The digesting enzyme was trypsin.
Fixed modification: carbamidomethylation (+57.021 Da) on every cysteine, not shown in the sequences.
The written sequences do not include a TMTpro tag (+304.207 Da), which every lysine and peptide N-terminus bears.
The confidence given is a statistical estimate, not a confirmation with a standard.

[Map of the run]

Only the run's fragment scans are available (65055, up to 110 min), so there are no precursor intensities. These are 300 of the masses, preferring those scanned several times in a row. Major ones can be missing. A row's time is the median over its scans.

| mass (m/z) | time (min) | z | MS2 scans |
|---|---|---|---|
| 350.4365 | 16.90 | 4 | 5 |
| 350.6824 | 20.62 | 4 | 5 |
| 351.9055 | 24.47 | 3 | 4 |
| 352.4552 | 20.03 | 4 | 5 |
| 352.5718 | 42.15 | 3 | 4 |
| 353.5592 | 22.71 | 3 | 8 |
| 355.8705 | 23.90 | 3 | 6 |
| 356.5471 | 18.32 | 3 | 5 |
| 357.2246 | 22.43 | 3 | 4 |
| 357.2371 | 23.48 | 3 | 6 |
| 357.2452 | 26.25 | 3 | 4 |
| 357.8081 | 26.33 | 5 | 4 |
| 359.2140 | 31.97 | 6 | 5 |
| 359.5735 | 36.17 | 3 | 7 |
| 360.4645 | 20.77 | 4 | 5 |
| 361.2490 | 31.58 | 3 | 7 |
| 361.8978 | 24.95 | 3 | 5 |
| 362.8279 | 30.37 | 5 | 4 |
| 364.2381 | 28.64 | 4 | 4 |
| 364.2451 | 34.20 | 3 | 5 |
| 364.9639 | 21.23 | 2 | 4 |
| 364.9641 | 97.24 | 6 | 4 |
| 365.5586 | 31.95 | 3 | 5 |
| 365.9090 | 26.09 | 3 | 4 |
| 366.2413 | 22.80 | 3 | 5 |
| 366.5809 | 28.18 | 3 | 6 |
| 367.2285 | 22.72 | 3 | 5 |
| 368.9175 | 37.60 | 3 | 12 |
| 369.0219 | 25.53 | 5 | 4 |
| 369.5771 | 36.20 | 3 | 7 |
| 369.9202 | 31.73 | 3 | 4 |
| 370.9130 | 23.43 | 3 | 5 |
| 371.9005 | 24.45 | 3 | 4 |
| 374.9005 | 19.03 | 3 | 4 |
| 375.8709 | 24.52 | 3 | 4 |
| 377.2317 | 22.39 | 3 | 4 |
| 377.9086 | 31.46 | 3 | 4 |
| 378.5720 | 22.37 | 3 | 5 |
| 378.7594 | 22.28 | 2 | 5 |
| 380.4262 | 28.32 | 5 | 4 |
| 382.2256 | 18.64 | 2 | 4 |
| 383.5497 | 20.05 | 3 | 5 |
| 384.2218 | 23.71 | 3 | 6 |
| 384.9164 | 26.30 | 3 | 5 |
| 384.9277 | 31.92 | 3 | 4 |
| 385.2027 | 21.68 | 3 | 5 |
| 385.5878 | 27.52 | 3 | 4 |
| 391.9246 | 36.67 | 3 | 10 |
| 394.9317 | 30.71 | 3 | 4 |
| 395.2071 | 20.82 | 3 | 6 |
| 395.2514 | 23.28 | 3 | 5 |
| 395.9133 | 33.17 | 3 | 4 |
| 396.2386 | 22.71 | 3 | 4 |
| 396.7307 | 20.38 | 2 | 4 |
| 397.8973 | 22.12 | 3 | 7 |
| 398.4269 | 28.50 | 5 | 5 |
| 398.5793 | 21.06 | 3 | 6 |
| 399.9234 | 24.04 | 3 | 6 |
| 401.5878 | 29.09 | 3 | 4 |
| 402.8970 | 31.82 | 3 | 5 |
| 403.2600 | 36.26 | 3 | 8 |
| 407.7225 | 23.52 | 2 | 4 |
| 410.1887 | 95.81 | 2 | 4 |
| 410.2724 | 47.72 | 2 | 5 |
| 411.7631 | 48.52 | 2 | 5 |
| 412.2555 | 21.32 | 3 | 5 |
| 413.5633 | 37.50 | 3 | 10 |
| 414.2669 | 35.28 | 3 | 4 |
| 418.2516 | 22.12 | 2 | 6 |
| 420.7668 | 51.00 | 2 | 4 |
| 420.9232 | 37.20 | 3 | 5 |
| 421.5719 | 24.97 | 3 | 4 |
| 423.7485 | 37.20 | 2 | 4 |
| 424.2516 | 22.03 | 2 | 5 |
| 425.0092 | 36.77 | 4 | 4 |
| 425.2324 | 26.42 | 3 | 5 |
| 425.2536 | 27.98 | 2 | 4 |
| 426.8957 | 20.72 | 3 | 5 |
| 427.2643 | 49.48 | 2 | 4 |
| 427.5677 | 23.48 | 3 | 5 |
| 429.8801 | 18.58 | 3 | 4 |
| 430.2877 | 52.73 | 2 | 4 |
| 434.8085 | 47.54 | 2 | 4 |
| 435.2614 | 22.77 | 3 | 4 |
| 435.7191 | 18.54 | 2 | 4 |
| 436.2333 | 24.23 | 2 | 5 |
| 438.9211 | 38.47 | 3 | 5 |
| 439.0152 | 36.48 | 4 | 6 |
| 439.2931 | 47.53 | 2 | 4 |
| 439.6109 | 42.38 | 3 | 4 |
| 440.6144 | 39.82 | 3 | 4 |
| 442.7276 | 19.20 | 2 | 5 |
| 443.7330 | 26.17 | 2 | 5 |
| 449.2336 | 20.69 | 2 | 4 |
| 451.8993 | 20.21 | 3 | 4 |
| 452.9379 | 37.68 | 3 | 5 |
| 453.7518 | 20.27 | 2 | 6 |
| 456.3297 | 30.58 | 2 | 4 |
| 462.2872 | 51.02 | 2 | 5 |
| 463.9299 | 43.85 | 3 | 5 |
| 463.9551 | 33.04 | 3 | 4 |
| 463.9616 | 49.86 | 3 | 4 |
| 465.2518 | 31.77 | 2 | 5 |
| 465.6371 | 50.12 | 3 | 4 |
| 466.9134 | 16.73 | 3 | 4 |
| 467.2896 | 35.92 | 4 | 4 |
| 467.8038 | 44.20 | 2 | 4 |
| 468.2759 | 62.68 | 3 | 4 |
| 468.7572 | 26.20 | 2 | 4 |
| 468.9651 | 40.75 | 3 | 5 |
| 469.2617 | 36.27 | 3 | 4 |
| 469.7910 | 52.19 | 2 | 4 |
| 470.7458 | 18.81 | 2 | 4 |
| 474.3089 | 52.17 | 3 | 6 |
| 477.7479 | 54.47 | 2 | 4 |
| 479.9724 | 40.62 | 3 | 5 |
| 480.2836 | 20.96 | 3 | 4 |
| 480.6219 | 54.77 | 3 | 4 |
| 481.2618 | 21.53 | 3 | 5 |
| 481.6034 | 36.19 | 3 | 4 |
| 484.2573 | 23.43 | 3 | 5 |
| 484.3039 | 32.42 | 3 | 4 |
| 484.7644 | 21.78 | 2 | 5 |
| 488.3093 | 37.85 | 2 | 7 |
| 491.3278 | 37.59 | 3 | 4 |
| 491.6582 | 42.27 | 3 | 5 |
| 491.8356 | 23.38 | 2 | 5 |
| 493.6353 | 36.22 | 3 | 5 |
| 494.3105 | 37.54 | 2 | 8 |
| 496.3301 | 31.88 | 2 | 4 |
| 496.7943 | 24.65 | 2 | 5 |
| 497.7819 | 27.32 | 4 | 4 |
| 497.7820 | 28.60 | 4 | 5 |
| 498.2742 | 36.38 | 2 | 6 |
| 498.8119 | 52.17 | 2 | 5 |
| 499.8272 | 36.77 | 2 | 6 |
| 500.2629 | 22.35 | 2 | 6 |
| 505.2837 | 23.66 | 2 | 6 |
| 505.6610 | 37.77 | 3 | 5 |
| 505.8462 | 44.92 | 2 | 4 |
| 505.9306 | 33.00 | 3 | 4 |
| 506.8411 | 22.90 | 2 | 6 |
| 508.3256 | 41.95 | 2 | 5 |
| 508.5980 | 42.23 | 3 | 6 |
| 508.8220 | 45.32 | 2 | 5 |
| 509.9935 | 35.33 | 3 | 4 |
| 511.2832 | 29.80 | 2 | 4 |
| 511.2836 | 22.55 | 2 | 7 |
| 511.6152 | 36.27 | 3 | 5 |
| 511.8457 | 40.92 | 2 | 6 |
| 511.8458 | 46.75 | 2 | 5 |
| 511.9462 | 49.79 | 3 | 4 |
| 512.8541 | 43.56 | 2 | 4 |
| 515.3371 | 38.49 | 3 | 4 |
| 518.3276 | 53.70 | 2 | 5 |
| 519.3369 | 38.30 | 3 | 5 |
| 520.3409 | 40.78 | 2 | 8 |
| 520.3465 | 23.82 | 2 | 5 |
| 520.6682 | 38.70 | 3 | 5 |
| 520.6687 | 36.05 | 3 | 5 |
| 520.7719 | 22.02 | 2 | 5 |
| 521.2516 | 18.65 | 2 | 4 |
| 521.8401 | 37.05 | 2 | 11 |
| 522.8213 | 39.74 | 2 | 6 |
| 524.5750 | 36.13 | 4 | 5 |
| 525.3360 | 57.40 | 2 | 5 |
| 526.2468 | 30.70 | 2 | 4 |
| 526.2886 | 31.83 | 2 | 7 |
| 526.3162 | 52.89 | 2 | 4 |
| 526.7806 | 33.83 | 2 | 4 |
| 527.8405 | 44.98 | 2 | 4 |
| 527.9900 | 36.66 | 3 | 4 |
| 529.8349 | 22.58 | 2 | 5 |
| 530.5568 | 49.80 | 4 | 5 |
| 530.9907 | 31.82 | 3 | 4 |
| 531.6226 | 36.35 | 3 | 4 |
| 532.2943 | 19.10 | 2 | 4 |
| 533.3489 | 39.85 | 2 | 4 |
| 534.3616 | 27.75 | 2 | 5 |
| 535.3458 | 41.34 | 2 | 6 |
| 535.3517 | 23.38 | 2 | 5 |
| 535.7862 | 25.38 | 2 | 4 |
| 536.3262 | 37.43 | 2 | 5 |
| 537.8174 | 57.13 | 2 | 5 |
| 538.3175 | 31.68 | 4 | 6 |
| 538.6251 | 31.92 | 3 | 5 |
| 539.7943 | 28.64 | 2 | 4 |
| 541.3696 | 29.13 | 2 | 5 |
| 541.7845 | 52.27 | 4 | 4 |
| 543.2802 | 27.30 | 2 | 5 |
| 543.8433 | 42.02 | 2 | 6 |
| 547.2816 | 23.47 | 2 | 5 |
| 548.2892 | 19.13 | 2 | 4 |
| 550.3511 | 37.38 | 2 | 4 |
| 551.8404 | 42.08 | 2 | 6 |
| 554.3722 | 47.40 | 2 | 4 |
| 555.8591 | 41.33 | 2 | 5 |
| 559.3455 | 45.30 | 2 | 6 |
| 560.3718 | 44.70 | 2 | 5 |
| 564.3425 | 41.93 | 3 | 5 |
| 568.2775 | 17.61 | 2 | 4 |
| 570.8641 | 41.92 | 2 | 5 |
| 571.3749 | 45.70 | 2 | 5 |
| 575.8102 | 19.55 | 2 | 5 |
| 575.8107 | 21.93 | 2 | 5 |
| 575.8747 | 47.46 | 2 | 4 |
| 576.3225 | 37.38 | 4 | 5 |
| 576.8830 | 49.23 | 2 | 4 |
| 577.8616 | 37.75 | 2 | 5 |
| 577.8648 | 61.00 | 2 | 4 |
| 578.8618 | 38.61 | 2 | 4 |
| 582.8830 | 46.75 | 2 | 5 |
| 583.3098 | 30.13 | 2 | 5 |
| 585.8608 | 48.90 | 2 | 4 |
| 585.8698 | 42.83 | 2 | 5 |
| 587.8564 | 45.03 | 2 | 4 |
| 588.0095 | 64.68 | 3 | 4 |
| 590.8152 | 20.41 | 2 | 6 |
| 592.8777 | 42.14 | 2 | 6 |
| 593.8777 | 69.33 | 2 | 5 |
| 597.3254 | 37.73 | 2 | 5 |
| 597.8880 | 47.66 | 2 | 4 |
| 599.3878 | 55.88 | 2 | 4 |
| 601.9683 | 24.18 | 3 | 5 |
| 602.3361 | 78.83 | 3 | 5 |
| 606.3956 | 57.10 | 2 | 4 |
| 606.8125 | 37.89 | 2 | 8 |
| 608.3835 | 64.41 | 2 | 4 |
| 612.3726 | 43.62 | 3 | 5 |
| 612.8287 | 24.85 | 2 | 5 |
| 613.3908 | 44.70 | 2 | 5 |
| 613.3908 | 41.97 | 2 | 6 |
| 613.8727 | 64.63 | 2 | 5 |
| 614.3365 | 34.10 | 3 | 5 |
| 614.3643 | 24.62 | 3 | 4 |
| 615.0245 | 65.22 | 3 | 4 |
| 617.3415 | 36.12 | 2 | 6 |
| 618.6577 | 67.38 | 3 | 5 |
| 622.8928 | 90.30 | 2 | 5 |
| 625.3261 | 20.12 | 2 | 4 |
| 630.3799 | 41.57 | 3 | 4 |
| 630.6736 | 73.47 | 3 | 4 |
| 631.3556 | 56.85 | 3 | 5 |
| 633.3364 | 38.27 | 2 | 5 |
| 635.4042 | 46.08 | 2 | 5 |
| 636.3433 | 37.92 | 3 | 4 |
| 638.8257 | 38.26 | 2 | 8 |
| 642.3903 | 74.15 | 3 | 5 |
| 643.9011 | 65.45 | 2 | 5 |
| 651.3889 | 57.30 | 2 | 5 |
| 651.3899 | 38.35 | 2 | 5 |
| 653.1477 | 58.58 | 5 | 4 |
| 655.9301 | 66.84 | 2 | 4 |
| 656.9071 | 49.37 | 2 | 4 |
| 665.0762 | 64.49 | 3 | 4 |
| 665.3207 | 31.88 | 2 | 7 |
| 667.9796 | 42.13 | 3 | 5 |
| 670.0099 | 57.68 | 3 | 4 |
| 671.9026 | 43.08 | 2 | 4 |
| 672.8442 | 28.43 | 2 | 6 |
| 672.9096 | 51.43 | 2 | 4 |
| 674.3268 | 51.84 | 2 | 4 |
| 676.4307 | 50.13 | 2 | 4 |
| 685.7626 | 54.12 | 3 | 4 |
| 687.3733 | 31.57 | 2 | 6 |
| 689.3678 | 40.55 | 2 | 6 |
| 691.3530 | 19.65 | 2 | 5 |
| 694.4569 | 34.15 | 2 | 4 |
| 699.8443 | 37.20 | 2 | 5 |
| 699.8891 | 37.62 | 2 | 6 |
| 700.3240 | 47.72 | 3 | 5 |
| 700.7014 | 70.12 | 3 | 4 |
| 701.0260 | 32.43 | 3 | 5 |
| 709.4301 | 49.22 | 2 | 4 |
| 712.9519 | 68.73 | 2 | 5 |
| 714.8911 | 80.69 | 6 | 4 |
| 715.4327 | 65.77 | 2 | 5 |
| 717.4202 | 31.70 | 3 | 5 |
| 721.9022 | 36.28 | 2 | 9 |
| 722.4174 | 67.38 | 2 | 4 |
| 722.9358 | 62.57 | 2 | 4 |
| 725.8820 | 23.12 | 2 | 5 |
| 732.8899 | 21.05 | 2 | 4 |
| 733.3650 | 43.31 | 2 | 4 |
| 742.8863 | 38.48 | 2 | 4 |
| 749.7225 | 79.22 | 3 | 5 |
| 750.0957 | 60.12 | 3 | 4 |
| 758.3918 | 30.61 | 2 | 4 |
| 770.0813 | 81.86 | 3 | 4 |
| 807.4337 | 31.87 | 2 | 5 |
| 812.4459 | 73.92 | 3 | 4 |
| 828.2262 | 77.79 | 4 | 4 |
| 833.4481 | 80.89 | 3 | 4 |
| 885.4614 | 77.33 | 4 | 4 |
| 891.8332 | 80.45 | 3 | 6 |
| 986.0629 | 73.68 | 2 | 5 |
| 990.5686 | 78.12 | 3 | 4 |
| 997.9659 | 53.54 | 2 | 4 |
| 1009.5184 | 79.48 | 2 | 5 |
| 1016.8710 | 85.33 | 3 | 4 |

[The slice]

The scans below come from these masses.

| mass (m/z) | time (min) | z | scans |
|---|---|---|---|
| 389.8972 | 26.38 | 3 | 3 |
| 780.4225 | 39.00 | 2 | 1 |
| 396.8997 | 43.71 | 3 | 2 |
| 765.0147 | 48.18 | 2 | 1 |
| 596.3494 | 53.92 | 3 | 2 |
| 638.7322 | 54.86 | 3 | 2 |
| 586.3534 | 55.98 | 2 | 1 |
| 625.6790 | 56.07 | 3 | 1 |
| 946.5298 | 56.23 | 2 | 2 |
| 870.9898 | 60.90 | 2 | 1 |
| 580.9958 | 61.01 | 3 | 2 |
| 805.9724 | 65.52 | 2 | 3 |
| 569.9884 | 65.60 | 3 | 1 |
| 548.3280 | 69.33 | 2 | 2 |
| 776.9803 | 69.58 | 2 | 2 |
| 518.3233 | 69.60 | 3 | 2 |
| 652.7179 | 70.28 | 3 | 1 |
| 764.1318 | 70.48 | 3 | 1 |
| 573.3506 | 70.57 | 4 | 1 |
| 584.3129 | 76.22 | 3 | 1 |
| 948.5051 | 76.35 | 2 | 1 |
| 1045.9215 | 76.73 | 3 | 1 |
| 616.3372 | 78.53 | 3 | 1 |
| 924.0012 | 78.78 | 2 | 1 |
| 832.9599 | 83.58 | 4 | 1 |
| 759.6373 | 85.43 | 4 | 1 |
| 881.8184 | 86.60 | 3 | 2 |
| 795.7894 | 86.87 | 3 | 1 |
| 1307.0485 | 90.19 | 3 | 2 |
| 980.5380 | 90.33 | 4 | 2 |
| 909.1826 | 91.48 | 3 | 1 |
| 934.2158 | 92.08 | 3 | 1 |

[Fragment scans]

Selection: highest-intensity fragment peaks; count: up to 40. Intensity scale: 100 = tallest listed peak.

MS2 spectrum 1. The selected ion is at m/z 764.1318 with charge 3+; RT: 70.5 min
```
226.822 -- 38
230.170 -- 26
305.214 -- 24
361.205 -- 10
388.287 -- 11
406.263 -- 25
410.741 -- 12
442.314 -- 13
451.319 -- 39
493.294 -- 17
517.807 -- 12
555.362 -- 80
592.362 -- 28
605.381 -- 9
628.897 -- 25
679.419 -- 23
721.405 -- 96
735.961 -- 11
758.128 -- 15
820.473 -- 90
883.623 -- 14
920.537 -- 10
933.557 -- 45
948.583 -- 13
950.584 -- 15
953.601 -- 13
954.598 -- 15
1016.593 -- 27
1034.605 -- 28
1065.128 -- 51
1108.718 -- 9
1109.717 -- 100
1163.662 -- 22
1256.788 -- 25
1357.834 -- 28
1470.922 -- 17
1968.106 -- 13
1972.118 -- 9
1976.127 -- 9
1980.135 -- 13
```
Identified fragments: {"305.214": "intact tag", "406.263": "b1", "442.314": "y2 2+", "451.319": "y1", "493.294": "b2", "555.362": "y4 2+", "592.362": "b3", "628.897": "y5 2+", "679.419": "y6 2+", "721.405": "b4", "735.961": "y7 2+", "758.128": "precursor-H2O 3+", "820.473": "b5", "883.623": "y2", "920.537": "b11 2+", "933.557": "b6", "1016.593": "b7-H2O", "1034.605": "b7", "1109.717": "y4", "1163.662": "b8-H2O", "1256.788": "y5", "1357.834": "y6", "1470.922": "y7"}
Top hit: TSVEVITFPEKK
P(correct): 0.99

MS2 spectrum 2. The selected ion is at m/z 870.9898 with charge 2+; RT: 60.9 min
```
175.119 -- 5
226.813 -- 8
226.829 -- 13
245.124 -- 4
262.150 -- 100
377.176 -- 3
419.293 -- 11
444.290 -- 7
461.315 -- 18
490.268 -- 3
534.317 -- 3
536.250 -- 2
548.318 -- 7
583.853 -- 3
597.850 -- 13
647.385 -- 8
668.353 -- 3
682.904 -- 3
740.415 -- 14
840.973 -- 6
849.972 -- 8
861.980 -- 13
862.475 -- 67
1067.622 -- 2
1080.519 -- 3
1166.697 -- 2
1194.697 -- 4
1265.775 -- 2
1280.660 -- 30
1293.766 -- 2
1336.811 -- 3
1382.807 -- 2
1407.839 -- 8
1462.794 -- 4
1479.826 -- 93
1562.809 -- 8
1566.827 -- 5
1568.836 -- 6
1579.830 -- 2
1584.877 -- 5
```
Identified fragments: {"175.119": "y1", "245.124": "y2-NH3", "262.150": "y2", "377.176": "y3", "461.315": "b1", "490.268": "int(YQVV)", "536.250": "int(PFYQ)", "548.318": "b6 2+", "597.850": "b7 2+", "647.385": "b8 2+", "682.904": "b9 2+", "740.415": "b10 2+", "861.980": "precursor-H2O 2+", "862.475": "precursor-NH3 2+", "1166.697": "a7", "1194.697": "b7", "1265.775": "a8", "1280.660": "y11", "1293.766": "b8", "1462.794": "b10-NH3", "1479.826": "b10"}
Top hit: RPFYQVVVADSR
P(correct): 0.99

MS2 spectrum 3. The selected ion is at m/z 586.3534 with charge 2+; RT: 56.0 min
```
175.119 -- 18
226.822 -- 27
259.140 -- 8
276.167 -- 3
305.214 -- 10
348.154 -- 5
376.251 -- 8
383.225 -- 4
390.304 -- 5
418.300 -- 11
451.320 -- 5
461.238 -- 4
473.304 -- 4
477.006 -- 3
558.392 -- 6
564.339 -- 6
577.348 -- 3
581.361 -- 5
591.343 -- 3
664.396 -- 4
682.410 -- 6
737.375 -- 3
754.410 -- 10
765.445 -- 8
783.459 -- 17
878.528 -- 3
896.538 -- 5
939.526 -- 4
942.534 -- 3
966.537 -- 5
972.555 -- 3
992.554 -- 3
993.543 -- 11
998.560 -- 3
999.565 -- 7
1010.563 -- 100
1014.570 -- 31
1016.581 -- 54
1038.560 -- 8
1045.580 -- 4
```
Identified fragments: {"175.119": "y1", "259.140": "y2-NH3", "276.167": "y2", "305.214": "intact tag", "390.304": "a1", "418.300": "b1", "577.348": "precursor-H2O 2+", "581.361": "b2", "591.343": "y5", "664.396": "b3-H2O", "682.410": "b3", "737.375": "y6-NH3", "754.410": "y6", "765.445": "b4-H2O", "783.459": "b4", "878.528": "b5-H2O", "896.538": "b5"}
Top hit: IYTTITR
P(correct): 0.99

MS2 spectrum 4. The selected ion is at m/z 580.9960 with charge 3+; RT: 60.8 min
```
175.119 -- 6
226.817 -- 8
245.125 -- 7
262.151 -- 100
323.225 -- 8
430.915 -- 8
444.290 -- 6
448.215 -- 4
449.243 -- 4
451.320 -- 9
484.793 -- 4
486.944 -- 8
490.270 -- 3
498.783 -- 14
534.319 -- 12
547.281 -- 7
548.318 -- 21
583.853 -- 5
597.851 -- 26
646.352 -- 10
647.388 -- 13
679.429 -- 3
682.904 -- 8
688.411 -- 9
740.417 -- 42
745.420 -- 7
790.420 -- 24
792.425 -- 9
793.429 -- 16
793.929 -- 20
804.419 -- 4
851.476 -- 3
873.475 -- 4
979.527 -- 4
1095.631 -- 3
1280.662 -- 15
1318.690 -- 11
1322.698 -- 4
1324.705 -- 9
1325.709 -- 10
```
Same neutral mass as scan 2, in a different charge state and at about the same time. The peaks in common include scan 2's b6 2+, b7 2+, b8 2+, b9 2+, b10 2+, y1, y2 and y11.
Identified fragments: {"175.119": "y1", "245.125": "y2-NH3", "262.151": "y2", "448.215": "y4", "490.270": "b5-NH3 2+", "498.783": "b5 2+", "547.281": "y5", "548.318": "b6 2+", "597.851": "b7 2+", "646.352": "y6", "647.388": "b8 2+", "682.904": "b9 2+", "688.411": "b3-NH3", "740.417": "b10 2+", "745.420": "y7", "851.476": "b4-NH3", "873.475": "y8", "979.527": "b5-NH3", "1095.631": "b6", "1280.662": "y11"}
Top hit: RPFYQVVVADSR
P(correct): 0.99

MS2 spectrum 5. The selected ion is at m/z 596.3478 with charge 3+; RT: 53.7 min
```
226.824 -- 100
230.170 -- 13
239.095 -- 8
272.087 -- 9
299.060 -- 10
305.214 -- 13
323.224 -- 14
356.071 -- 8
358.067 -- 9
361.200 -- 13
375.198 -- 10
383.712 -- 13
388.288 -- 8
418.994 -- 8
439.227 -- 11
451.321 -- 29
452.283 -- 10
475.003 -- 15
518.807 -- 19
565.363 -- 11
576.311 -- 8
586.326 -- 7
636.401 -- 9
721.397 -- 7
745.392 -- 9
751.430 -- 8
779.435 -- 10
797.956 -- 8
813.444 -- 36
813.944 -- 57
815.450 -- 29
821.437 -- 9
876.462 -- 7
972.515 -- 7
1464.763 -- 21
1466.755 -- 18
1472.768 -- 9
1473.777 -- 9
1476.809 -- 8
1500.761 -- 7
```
Identified fragments: {"305.214": "intact tag", "452.283": "b1", "518.807": "y6 2+", "565.363": "b2", "576.311": "y7 2+", "636.401": "b3", "751.430": "b4", "797.956": "b9-H2O 2+"}
Top hit: FIADEKNVSR
P(correct): 0.90

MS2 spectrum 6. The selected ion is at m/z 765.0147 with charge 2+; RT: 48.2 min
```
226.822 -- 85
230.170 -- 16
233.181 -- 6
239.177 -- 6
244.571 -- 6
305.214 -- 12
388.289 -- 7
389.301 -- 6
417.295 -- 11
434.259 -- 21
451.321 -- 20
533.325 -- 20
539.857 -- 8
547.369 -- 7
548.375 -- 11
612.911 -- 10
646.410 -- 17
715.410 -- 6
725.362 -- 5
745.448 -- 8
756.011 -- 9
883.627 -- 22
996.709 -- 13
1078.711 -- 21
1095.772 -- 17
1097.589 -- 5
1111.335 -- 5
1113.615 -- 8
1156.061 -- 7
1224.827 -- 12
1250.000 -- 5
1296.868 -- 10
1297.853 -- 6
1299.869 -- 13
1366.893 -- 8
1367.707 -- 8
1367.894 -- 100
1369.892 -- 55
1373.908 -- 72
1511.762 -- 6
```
Identified fragments: no assignments
Top hit: none found

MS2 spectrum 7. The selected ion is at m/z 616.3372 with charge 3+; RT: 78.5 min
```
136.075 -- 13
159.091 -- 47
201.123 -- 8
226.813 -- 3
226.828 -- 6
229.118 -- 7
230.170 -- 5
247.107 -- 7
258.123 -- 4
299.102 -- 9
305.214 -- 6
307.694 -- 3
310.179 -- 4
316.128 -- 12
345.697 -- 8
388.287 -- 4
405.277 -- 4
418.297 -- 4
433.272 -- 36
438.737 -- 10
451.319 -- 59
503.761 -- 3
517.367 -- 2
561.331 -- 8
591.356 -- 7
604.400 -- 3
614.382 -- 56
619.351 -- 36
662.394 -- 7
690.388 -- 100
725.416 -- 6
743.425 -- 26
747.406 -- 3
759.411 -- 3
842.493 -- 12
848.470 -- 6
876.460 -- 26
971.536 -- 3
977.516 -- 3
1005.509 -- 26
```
Identified fragments: {"136.075": "imm(Y)", "159.091": "imm(W)", "201.123": "int(EV-CO)", "229.118": "int(EV)", "258.123": "int(WA)", "305.214": "intact tag", "307.694": "y2 2+", "316.128": "int(WE)", "405.277": "a1", "433.272": "b1", "451.319": "y1", "591.356": "a2", "614.382": "y2", "619.351": "b2", "662.394": "a3", "690.388": "b3", "725.416": "y3-H2O", "743.425": "y3", "842.493": "y4", "848.470": "a4", "876.460": "b4", "971.536": "y5", "977.516": "a5", "1005.509": "b5"}
Top hit: QWAWEVEYK
P(correct): 0.99

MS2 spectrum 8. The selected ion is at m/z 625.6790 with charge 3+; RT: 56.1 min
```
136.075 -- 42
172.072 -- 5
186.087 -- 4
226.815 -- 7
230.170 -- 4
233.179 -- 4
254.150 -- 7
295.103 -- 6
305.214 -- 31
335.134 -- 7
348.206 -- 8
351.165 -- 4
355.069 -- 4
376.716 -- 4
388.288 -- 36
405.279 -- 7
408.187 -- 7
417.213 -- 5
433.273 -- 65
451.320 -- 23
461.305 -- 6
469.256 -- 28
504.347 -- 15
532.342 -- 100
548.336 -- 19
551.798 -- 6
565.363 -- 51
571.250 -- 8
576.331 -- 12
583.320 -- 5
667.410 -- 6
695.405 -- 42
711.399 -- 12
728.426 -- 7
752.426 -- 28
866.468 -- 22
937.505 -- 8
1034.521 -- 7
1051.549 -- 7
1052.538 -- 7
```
Identified fragments: {"136.075": "imm(Y)", "172.072": "int(GN)", "186.087": "int(NA)", "305.214": "intact tag", "335.134": "int(YGN)", "405.279": "a1", "433.273": "b1", "451.320": "y1", "504.347": "a2", "532.342": "b2", "548.336": "y2-NH3", "565.363": "y2", "667.410": "a3", "695.405": "b3", "711.399": "y3-NH3", "728.426": "y3", "752.426": "b4", "866.468": "b5", "937.505": "b6", "1034.521": "b7"}
Top hit: QVYGNAN[-17.0265]LYNK
P(correct): 0.65
Alternative assignments: another sequence or form, 0.35

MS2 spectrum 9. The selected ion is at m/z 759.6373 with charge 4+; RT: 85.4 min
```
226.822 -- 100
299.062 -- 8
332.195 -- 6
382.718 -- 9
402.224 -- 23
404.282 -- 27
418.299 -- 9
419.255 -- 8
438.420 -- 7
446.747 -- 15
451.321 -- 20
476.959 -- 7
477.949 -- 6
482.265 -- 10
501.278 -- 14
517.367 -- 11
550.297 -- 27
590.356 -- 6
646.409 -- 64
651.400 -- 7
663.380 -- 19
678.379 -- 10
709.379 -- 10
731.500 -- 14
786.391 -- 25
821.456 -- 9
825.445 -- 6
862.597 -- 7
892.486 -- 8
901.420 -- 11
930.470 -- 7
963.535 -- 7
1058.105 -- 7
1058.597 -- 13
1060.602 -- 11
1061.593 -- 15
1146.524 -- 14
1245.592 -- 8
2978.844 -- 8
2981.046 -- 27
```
Identified fragments: {"419.255": "b1", "501.278": "y4", "550.297": "b2", "663.380": "b3", "786.391": "y7", "821.456": "b5", "892.486": "b6", "901.420": "y8", "963.535": "b7", "1146.524": "y11", "1245.592": "y12"}
Top hit: NMITGAAQMDGAILVVSSADGPMPQTR
P(correct): 0.90

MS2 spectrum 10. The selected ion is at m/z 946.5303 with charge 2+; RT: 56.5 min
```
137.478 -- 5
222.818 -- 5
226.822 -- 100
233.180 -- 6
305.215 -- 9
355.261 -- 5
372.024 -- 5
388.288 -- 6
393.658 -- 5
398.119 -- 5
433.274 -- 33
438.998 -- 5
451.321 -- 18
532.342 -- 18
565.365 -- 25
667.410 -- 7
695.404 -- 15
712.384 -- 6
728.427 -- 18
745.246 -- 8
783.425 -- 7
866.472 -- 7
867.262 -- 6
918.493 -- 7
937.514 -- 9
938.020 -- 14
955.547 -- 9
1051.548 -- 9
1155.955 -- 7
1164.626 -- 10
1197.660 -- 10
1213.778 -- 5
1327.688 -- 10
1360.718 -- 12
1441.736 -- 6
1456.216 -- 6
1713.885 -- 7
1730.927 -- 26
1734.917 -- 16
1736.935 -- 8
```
Identified fragments: {"305.215": "intact tag", "433.274": "b1", "451.321": "y1", "532.342": "b2", "565.365": "y2", "667.410": "a3", "695.404": "b3", "728.427": "y3", "866.472": "b5", "937.514": "b6", "938.020": "precursor-NH3 2+", "955.547": "y5", "1051.548": "b7", "1164.626": "b8", "1197.660": "y8", "1327.688": "b9", "1360.718": "y9", "1441.736": "b10"}
Top hit: QVYGNANLYNK
P(correct): 0.99

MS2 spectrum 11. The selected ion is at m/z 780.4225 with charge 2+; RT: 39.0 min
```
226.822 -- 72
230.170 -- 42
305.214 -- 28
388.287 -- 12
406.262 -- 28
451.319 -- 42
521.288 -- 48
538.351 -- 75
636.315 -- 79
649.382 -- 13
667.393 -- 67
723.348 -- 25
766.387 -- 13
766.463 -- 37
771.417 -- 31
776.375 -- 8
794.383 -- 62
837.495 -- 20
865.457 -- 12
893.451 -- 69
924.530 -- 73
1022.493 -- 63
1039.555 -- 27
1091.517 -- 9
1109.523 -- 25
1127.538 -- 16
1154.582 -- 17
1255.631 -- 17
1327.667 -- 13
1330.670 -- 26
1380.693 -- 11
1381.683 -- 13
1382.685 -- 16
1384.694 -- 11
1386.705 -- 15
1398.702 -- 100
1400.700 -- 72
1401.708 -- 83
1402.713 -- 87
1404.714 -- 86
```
Identified fragments: {"305.214": "intact tag", "406.262": "b1", "451.319": "y1", "521.288": "b2", "538.351": "y2", "636.315": "b3", "649.382": "y3-H2O", "667.393": "y3", "723.348": "b4", "766.387": "a5", "766.463": "y4", "771.417": "precursor-H2O 2+", "776.375": "b5-H2O", "794.383": "b5", "837.495": "y5", "865.457": "a6", "893.451": "b6", "924.530": "y6", "1022.493": "b7", "1039.555": "y7", "1091.517": "b8-H2O", "1109.523": "b8", "1154.582": "y8"}
Top hit: TDDSAVESK
P(correct): 0.99

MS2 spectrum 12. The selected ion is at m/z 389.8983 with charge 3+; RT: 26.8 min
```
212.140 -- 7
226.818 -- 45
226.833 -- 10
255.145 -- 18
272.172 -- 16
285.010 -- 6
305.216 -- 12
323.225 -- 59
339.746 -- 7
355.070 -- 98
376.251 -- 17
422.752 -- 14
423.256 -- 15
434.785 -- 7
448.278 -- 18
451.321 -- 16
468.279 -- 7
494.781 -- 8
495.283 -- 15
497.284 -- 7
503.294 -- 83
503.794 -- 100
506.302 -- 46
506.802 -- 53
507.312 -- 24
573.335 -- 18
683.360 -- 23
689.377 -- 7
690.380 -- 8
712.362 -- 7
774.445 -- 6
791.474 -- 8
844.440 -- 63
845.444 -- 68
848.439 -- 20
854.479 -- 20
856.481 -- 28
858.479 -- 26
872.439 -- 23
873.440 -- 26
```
Identified fragments: no assignments
Top hit: no confident match

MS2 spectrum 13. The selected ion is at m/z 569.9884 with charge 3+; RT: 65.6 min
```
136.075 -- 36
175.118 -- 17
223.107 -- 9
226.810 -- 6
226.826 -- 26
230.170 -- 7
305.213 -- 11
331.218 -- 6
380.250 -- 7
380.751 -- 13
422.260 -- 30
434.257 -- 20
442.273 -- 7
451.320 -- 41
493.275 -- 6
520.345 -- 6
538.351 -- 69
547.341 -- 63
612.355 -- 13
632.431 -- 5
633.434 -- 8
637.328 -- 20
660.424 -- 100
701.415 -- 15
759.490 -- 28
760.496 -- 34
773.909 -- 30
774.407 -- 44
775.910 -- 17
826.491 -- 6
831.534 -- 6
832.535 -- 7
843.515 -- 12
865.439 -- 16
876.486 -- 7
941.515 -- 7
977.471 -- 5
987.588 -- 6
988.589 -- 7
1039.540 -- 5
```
Identified fragments: {"175.118": "y1", "305.213": "intact tag", "331.218": "y2", "422.260": "y7 2+", "493.275": "b2", "612.355": "y5-NH3", "637.328": "b4", "826.491": "y7-NH3", "843.515": "y7", "865.439": "b6", "941.515": "y8-NH3"}
Top hit: GMSGLDTLNALRR
P(correct): 0.90

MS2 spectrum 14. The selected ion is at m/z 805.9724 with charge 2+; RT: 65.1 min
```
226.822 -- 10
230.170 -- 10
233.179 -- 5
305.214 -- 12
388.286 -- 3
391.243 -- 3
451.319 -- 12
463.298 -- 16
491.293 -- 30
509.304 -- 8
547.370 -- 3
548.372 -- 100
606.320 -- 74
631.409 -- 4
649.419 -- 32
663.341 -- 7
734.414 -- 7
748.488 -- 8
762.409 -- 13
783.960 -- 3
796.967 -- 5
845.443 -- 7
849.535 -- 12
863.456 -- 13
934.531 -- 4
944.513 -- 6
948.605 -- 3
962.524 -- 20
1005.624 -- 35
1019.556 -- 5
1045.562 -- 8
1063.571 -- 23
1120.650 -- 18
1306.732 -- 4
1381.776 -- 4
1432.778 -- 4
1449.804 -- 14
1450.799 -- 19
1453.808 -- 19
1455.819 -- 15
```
Identified fragments: no assignments
Top hit: no reliable match

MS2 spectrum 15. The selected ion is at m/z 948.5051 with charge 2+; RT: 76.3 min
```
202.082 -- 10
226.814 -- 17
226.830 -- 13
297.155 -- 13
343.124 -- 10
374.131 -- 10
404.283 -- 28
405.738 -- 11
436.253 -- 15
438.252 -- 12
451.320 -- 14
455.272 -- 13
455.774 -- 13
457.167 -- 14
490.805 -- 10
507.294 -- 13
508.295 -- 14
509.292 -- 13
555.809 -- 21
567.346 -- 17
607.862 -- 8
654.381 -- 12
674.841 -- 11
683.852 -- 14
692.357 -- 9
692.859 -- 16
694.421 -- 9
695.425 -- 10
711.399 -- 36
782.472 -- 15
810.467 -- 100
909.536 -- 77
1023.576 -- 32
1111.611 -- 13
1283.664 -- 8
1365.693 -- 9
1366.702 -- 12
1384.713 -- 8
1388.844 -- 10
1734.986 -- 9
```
Identified fragments: no assignments
Top hit: unknown

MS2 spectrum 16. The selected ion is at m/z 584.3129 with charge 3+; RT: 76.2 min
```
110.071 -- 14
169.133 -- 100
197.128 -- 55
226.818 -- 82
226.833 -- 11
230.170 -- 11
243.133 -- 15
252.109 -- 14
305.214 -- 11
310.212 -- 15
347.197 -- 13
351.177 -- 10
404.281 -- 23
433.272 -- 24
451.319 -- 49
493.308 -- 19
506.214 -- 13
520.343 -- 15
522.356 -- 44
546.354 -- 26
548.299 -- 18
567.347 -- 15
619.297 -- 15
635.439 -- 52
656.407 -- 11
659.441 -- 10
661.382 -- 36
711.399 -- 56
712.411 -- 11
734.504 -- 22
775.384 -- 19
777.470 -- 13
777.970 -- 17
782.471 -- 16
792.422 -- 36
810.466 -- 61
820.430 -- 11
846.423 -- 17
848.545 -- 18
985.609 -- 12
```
Identified fragments: {"305.214": "intact tag", "351.177": "y6-NH3 2+", "433.272": "b1", "506.214": "y4", "548.299": "b2", "619.297": "y5", "661.382": "b3", "775.384": "y7", "792.422": "b4", "846.423": "y8"}
Top hit: QDLMLAGVICGNR
P(correct): 0.99

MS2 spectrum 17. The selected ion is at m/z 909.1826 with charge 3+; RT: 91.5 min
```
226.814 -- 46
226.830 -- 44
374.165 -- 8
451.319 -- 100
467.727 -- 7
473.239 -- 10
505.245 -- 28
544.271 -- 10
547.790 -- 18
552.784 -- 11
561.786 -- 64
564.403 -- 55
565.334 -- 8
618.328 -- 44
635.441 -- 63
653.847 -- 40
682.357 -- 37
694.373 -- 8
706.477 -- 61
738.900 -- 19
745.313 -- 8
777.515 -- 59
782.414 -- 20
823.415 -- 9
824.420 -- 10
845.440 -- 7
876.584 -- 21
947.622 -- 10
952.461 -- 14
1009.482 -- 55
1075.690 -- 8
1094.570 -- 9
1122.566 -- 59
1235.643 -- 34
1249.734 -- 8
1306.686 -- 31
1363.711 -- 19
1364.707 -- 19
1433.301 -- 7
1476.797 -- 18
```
Identified fragments: {"451.319": "y1", "564.403": "y2", "565.334": "b2", "635.441": "y3", "694.373": "b3", "706.477": "y4", "777.515": "y5", "823.415": "b4", "824.420": "b4 13C", "876.584": "y6", "947.622": "y7", "952.461": "b5", "1009.482": "b6", "1094.570": "a7", "1122.566": "b7", "1235.643": "b8", "1249.734": "y11", "1306.686": "b9", "1363.711": "b10", "1364.707": "b10 13C", "1476.797": "b11"}
Top hit: LM[+15.9949]EEEGILAGISSGAAVAAALK
P(correct): 0.99

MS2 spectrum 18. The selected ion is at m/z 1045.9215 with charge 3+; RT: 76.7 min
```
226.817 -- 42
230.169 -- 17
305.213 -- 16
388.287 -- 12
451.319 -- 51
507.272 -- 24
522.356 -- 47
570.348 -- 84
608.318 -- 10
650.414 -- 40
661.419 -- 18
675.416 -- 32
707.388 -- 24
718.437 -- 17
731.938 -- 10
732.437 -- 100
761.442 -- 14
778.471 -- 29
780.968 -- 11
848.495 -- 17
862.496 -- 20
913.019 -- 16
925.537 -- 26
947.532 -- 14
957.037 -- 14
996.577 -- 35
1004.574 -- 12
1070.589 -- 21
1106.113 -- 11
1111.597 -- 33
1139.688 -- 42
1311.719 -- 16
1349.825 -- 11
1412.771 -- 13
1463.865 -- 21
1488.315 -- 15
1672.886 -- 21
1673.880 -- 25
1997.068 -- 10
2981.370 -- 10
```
Identified fragments: {"305.213": "intact tag", "451.319": "y1", "507.272": "b2", "522.356": "y2", "570.348": "b5 2+", "608.318": "b3", "650.414": "y3", "675.416": "b7 2+", "707.388": "b4", "732.437": "b8 2+", "761.442": "y4-NH3", "778.471": "y4", "780.968": "b9 2+", "862.496": "b10 2+", "913.019": "b11 2+", "925.537": "y5", "947.532": "b12-H2O 2+", "996.577": "y6", "1070.589": "b14 2+", "1106.113": "b15 2+", "1111.597": "y7", "1139.688": "b5", "1311.719": "y9", "1349.825": "b7", "1412.771": "y10", "1463.865": "b8", "1672.886": "y12", "1673.880": "y12 13C", "1997.068": "y15"}
Top hit: SDTVKPLNPYTSIDAFQQAK
P(correct): 0.99

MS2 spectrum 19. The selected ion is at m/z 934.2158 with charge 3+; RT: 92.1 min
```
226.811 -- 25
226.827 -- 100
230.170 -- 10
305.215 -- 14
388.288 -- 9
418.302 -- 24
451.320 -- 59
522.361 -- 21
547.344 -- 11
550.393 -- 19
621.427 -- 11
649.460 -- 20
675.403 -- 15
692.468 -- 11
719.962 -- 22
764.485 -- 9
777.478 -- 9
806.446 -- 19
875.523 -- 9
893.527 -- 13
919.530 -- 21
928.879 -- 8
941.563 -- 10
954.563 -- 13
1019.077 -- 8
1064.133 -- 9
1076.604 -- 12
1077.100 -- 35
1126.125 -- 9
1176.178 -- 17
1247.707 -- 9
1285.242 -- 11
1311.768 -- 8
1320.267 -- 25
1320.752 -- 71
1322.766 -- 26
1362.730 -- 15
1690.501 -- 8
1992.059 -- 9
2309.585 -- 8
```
Identified fragments: {"305.215": "intact tag", "418.302": "b1", "451.320": "y1", "547.344": "b2", "550.393": "y2", "649.460": "y3", "675.403": "b3", "719.962": "y7 2+", "764.485": "y4", "777.478": "y8 2+", "806.446": "b4", "875.523": "y5-H2O", "893.527": "y5", "919.530": "b5", "941.563": "y11 2+", "954.563": "b11 2+", "1019.077": "b12 2+", "1076.604": "b13 2+", "1126.125": "b14 2+", "1247.707": "b8", "1362.730": "b9"}
Top hit: LEQMISQIDKLEDVVK
P(correct): 0.99

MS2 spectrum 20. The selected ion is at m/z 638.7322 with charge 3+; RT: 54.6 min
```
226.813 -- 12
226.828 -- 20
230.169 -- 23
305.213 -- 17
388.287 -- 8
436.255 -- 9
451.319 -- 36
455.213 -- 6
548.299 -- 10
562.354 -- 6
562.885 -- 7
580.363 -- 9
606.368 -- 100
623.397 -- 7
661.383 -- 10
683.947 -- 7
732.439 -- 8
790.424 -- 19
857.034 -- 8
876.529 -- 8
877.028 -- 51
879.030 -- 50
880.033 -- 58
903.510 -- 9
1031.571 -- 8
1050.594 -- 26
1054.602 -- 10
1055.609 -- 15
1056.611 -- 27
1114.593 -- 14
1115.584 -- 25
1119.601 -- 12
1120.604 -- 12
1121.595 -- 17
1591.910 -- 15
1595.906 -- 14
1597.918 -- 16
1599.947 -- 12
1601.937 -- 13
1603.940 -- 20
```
Identified fragments: {"305.213": "intact tag", "451.319": "y1", "548.299": "b2", "562.885": "y4 2+", "661.383": "b3", "683.947": "y6 2+", "732.439": "b7 2+", "790.424": "b4", "903.510": "b5", "1031.571": "b6"}
Top hit: S[+27.9949]QIEIQKK
P(correct): 0.90

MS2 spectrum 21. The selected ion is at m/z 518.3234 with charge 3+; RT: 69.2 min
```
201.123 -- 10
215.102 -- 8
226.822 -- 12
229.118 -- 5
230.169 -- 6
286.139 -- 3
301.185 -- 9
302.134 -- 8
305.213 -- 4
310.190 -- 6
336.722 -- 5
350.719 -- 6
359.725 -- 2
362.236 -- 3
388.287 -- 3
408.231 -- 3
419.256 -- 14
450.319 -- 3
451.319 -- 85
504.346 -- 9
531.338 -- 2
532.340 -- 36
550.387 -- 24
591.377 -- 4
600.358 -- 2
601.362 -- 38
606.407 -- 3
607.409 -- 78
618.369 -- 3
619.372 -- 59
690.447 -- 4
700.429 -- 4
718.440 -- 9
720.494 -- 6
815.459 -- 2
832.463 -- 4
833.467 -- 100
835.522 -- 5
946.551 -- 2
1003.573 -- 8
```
Identified fragments: {"201.123": "int(LS)", "215.102": "int(VD)", "229.118": "int(DI)", "286.139": "int(DIG)", "302.134": "int(SVD)", "305.213": "intact tag", "362.236": "b1", "419.256": "b2", "451.319": "y1", "504.346": "a3", "532.340": "b3", "550.387": "y2", "591.377": "a4", "601.362": "b4-H2O", "607.409": "y3", "619.372": "b4", "690.447": "a5", "700.429": "b5-H2O", "718.440": "b5", "720.494": "y4", "815.459": "b6-H2O", "833.467": "b6", "835.522": "y5", "946.551": "b7", "1003.573": "b8"}
Top hit: GGLSVDIGVK
P(correct): 0.99

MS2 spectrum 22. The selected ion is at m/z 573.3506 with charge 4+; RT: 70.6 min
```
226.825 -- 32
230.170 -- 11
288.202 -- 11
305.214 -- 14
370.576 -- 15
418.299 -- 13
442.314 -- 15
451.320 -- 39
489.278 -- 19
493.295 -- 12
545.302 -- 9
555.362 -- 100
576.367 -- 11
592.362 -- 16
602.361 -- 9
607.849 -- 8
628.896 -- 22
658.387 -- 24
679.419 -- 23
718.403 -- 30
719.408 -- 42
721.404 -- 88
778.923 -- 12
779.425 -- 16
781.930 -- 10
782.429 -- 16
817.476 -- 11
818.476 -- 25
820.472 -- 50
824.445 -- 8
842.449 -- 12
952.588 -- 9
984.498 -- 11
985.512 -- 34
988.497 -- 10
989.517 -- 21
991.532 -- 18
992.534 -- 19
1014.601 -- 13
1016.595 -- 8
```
The same neutral mass as scan 1, at another charge and at about the same time. The peaks in common include that scan's b3, b4, b5, y1, y2 2+, y4 2+, y5 2+ and y6 2+.
Identified fragments: {"305.214": "intact tag", "370.576": "y4 3+", "442.314": "y2 2+", "451.320": "y1", "493.295": "b2", "555.362": "y4 2+", "592.362": "b3", "628.896": "y5 2+", "679.419": "y6 2+", "721.404": "b4", "820.472": "b5", "1016.595": "b7-H2O"}
Top hit: TSVEVITFPEKK
P(correct): 0.99

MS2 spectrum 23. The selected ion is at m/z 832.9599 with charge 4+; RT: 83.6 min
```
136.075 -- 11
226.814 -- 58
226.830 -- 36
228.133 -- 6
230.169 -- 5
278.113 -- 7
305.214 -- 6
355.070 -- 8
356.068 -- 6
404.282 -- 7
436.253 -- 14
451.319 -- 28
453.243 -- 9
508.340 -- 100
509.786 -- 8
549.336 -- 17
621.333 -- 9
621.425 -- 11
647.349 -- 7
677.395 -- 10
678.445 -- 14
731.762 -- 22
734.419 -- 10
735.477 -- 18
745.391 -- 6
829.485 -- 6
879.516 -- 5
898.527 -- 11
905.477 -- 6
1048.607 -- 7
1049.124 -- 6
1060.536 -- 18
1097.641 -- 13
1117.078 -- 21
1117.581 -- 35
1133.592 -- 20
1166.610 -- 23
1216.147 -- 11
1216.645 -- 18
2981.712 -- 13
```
Identified fragments: {"136.075": "imm(Y)", "228.133": "int(NL)", "278.113": "int(YGG)", "305.214": "intact tag", "436.253": "b1", "451.319": "y1", "508.340": "y2", "549.336": "b2", "621.425": "y3", "647.349": "int(PVIAEH)", "677.395": "b3", "678.445": "y4", "898.527": "y6", "905.477": "b5", "1060.536": "b16 2+", "1117.078": "b17 2+", "1117.581": "b17 2+ 13C", "1133.592": "b7", "1166.610": "b18 2+", "1216.147": "b19 2+", "1216.645": "b19 2+ 13C"}
Top hit: MIQNNLDPVIAEHPENLVVYGGIGK
P(correct): 0.99

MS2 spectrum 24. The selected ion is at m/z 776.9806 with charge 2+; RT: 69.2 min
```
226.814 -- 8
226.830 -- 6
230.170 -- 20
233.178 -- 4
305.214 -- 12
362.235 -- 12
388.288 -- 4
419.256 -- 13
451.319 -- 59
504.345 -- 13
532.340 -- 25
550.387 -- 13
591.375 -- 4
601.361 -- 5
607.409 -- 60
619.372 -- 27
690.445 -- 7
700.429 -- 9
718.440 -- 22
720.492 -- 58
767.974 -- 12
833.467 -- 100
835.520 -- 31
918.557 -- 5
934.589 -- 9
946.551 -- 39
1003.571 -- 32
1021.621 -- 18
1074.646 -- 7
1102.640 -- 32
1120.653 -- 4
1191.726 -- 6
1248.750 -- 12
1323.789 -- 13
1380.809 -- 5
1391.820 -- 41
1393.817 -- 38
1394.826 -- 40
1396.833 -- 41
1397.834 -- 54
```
The same neutral mass as scan 21, in a different charge state and at about the same time. The peaks in common include that scan's b6, b7, b8, y1, y2, y3, y4 and y5.
Identified fragments: {"305.214": "intact tag", "362.235": "b1", "419.256": "b2", "451.319": "y1", "504.345": "a3", "532.340": "b3", "550.387": "y2", "591.375": "a4", "601.361": "b4-H2O", "607.409": "y3", "619.372": "b4", "690.445": "a5", "700.429": "b5-H2O", "718.440": "b5", "720.492": "y4", "767.974": "precursor-H2O 2+", "833.467": "b6", "835.520": "y5", "918.557": "a7", "934.589": "y6", "946.551": "b7", "1003.571": "b8", "1021.621": "y7", "1074.646": "a9", "1102.640": "b9", "1191.726": "y9"}
Top hit: GGLSVDIGVK
P(correct): 0.99

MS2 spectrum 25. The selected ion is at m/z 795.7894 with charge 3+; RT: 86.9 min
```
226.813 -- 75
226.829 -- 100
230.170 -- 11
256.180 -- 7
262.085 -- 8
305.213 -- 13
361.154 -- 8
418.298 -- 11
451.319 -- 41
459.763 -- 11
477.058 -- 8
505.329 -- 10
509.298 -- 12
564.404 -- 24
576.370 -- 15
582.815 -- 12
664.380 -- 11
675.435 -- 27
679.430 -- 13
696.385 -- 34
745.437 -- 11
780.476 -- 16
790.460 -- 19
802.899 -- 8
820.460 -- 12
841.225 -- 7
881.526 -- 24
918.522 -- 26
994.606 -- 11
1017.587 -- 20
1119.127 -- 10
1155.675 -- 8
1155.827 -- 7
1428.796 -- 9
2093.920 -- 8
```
Identified fragments: {"305.213": "intact tag", "361.154": "int(VM[+15.9949]N)", "451.319": "y1", "564.404": "y2", "576.370": "b3", "675.435": "b4", "679.430": "y3", "780.476": "y4", "790.460": "b5", "881.526": "y5", "918.522": "b6", "994.606": "y6", "1017.587": "b7"}
Top hit: GLTVDQVM[+15.9949]NLITTDIK
P(correct): 0.99

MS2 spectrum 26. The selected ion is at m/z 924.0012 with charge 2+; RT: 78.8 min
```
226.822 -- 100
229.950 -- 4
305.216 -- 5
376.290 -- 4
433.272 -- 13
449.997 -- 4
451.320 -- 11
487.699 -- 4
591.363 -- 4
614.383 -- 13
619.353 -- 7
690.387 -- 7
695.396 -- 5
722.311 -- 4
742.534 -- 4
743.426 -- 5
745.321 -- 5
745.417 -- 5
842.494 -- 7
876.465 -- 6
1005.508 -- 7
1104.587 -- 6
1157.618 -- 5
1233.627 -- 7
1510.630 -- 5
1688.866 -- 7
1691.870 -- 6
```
The same neutral mass as scan 7, in a different charge state and at about the same time. Shared peaks include scan 7's b2, b3, b4, b5, y1, y2, y3 and y4.
Identified fragments: {"305.216": "intact tag", "433.272": "b1", "451.320": "y1", "591.363": "a2", "614.383": "y2", "619.353": "b2", "690.387": "b3", "743.426": "y3", "842.494": "y4", "876.465": "b4", "1005.508": "b5", "1104.587": "b6", "1157.618": "y6", "1233.627": "b7"}
Top hit: QWAWEVEYK
P(correct): 0.99

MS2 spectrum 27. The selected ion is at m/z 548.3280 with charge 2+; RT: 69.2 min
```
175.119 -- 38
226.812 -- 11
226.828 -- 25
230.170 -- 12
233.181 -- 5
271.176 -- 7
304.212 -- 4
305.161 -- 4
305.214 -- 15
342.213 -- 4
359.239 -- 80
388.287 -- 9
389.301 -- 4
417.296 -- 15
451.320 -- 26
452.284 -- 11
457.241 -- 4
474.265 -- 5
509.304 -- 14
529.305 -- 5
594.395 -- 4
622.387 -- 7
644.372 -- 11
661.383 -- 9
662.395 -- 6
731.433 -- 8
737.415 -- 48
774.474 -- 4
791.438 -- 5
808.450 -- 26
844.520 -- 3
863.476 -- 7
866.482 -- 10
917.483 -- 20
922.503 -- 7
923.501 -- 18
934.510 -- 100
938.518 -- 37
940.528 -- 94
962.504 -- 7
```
Identified fragments: {"175.119": "y1", "271.176": "y2-NH3", "305.214": "intact tag", "342.213": "y3-NH3", "359.239": "y3", "452.284": "b1", "457.241": "y4-NH3", "474.265": "y4", "509.304": "b2", "594.395": "a3", "622.387": "b3", "644.372": "y6", "737.415": "b4", "808.450": "b5"}
Top hit: FGIDALR
P(correct): 0.99

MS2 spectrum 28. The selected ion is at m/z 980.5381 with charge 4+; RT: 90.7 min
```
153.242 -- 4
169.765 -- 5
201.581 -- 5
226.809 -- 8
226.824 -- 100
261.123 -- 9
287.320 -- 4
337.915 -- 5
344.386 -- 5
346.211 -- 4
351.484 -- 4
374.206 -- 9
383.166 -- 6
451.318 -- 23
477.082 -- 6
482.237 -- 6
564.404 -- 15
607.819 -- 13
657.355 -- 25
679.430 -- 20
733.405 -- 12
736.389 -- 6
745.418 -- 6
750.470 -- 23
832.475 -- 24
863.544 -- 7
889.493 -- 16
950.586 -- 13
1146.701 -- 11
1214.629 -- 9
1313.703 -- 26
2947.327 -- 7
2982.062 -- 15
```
Identified fragments: {"261.123": "int(PY)", "374.206": "int(PYI)", "383.166": "int(GPNN)", "451.318": "y1", "564.404": "y2", "679.430": "y3", "733.405": "b4", "750.470": "y4", "832.475": "b5", "863.544": "y5", "889.493": "b6", "950.586": "y6", "1146.701": "y8", "1214.629": "b9", "1313.703": "b10"}
Top hit: GIEEVGPNNVPYIVATITSNSAGGQPVSLAN[+0.9840]LK
P(correct): 0.90

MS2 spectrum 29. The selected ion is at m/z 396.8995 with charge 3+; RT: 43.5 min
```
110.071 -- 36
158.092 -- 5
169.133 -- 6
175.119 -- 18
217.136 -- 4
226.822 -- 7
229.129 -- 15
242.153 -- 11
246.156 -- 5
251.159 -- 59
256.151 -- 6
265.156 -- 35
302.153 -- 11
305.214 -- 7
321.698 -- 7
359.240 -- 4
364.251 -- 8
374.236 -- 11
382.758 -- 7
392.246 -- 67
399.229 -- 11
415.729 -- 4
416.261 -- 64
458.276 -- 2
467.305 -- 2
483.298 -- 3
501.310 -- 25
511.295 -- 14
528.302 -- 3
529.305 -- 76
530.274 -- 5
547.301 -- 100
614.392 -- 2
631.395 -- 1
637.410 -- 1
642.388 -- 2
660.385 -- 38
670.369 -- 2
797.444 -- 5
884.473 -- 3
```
Identified fragments: {"110.071": "imm(H)", "158.092": "y1-NH3", "175.119": "y1", "229.129": "y2-NH3", "246.156": "y2", "256.151": "b2-H2O 2+", "265.156": "b2 2+", "302.153": "int(LMG)", "305.214": "intact tag", "321.698": "b3 2+", "359.240": "y3", "364.251": "a1", "392.246": "b1", "399.229": "y7 2+", "415.729": "b5 2+", "416.261": "y4", "501.310": "a2", "511.295": "b2-H2O", "529.305": "b2", "530.274": "y5-NH3", "547.301": "y5", "614.392": "a3", "642.388": "b3", "660.385": "y6", "797.444": "y7"}
Top hit: SHLMGIAR
P(correct): 0.99

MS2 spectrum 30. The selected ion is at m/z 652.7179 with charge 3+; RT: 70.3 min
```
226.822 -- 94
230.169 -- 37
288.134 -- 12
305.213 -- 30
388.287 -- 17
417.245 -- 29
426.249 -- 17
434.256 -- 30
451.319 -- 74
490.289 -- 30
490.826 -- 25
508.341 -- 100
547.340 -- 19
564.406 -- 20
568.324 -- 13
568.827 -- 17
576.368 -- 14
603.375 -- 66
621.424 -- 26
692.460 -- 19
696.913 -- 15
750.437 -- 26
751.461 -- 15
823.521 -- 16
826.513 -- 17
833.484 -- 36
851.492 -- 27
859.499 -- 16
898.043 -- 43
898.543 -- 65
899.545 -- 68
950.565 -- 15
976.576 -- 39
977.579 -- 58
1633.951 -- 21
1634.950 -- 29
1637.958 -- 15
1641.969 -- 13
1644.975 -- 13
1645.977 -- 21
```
Identified fragments: {"305.213": "intact tag", "451.319": "y1", "490.289": "b2", "508.341": "y2", "603.375": "b3", "621.424": "y3", "692.460": "y4", "750.437": "b4", "833.484": "b5-H2O", "851.492": "b5", "950.565": "b6"}
Top hit: GQIFTVQGEAIGK
P(correct): 0.99

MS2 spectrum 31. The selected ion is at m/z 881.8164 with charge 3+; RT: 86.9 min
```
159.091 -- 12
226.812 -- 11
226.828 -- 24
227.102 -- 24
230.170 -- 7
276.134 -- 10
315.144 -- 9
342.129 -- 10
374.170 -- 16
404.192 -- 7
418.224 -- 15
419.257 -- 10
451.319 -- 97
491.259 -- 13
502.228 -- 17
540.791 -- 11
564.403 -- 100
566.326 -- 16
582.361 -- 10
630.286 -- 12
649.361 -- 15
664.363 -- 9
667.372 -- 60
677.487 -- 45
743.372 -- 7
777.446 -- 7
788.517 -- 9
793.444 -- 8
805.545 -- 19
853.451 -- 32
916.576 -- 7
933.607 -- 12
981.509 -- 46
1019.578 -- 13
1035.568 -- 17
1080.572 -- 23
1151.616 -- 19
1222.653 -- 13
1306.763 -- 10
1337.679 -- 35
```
Identified fragments: {"159.091": "imm(W)", "227.102": "int(PE)", "276.134": "int(FQ)", "315.144": "int(WQ)", "342.129": "int(DPE)", "374.170": "int(PEF)", "404.192": "int(FQQ)", "419.257": "b1", "451.319": "y1", "502.228": "int(PEFQ)", "564.403": "y2", "566.326": "b2", "630.286": "int(PEFQQ)", "649.361": "b3-H2O", "667.372": "b3", "677.487": "y3", "743.372": "int(PEFQQI)", "788.517": "y4-NH3", "805.545": "y4", "853.451": "b4", "916.576": "y5-NH3", "933.607": "y5", "981.509": "b5", "1080.572": "b6", "1151.616": "b7", "1222.653": "b8", "1306.763": "y8", "1337.679": "b9"}
Top hit: NFTWQVAADPEFQQIIK
P(correct): 0.99

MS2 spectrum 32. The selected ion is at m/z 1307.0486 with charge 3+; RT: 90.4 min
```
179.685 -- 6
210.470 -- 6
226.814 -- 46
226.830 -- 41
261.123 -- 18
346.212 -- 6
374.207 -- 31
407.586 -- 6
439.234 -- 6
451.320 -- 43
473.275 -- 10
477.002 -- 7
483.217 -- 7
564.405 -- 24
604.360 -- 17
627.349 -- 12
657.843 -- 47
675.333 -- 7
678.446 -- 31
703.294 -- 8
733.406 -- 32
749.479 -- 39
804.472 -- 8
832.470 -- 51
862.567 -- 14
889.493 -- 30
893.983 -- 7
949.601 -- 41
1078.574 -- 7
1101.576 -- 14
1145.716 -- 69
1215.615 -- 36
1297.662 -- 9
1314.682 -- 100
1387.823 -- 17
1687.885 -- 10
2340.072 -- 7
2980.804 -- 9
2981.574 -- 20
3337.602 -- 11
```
Same neutral mass as scan 28, in a different charge state and at about the same time. A modification may sit on another residue here, which would move the fragments between the two sites. Shared peaks include that scan's b4, b5, b6, y1 and y2.
Identified fragments: {"261.123": "int(PY)", "374.207": "int(PYI)", "451.320": "y1", "473.275": "int(VPYI)", "564.405": "y2", "604.360": "b3", "678.446": "y3", "733.406": "b4", "749.479": "y4", "804.472": "a5", "832.470": "b5", "862.567": "y5", "889.493": "b6", "949.601": "y6", "1101.576": "b8", "1145.716": "y8", "1215.615": "b9", "1297.662": "b10-NH3", "1314.682": "b10", "1387.823": "y11", "1687.885": "b13"}
Top hit: GIEEVGPN[+0.9840]NVPYIVATITSNSAGGQPVSLANLK
P(correct): 0.95

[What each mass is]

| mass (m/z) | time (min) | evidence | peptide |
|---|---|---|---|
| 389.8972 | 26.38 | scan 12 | unlabelled |
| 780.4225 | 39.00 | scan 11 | TDDSAVESK |
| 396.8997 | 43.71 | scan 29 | SHLMGIAR |
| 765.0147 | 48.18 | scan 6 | unlabelled |
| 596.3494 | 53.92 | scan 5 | FIADEKNVSR |
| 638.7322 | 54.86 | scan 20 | S[+27.9949]QIEIQKK |
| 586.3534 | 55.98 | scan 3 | IYTTITR |
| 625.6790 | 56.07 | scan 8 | QVYGNAN[-17.0265]LYNK (uncertain) |
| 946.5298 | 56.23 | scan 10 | QVYGNANLYNK |
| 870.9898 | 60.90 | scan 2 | RPFYQVVVADSR |
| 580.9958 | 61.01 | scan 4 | RPFYQVVVADSR |
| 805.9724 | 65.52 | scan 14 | unlabelled |
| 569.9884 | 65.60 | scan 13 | GMSGLDTLNALRR |
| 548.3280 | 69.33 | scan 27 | FGIDALR |
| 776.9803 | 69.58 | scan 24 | GGLSVDIGVK |
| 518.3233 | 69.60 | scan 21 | GGLSVDIGVK |
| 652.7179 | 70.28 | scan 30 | GQIFTVQGEAIGK |
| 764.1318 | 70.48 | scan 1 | TSVEVITFPEKK |
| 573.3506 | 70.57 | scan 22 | TSVEVITFPEKK |
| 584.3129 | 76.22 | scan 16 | QDLMLAGVICGNR |
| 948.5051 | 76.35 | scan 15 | unlabelled |
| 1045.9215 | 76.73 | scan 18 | SDTVKPLNPYTSIDAFQQAK |
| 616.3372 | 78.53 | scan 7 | QWAWEVEYK |
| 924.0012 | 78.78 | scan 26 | QWAWEVEYK |
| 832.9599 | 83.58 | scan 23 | MIQNNLDPVIAEHPENLVVYGGIGK |
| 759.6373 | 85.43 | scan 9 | NMITGAAQMDGAILVVSSADGPMPQTR |
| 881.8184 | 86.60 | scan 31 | NFTWQVAADPEFQQIIK |
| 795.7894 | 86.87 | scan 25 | GLTVDQVM[+15.9949]NLITTDIK |
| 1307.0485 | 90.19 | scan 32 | GIEEVGPN[+0.9840]NVPYIVATITSNSAGGQPVSLANLK |
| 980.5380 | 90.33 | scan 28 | GIEEVGPNNVPYIVATITSNSAGGQPVSLAN[+0.9840]LK |
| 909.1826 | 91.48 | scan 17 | LM[+15.9949]EEEGILAGISSGAAVAAALK |
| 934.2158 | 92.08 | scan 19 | LEQMISQIDKLEDVVK |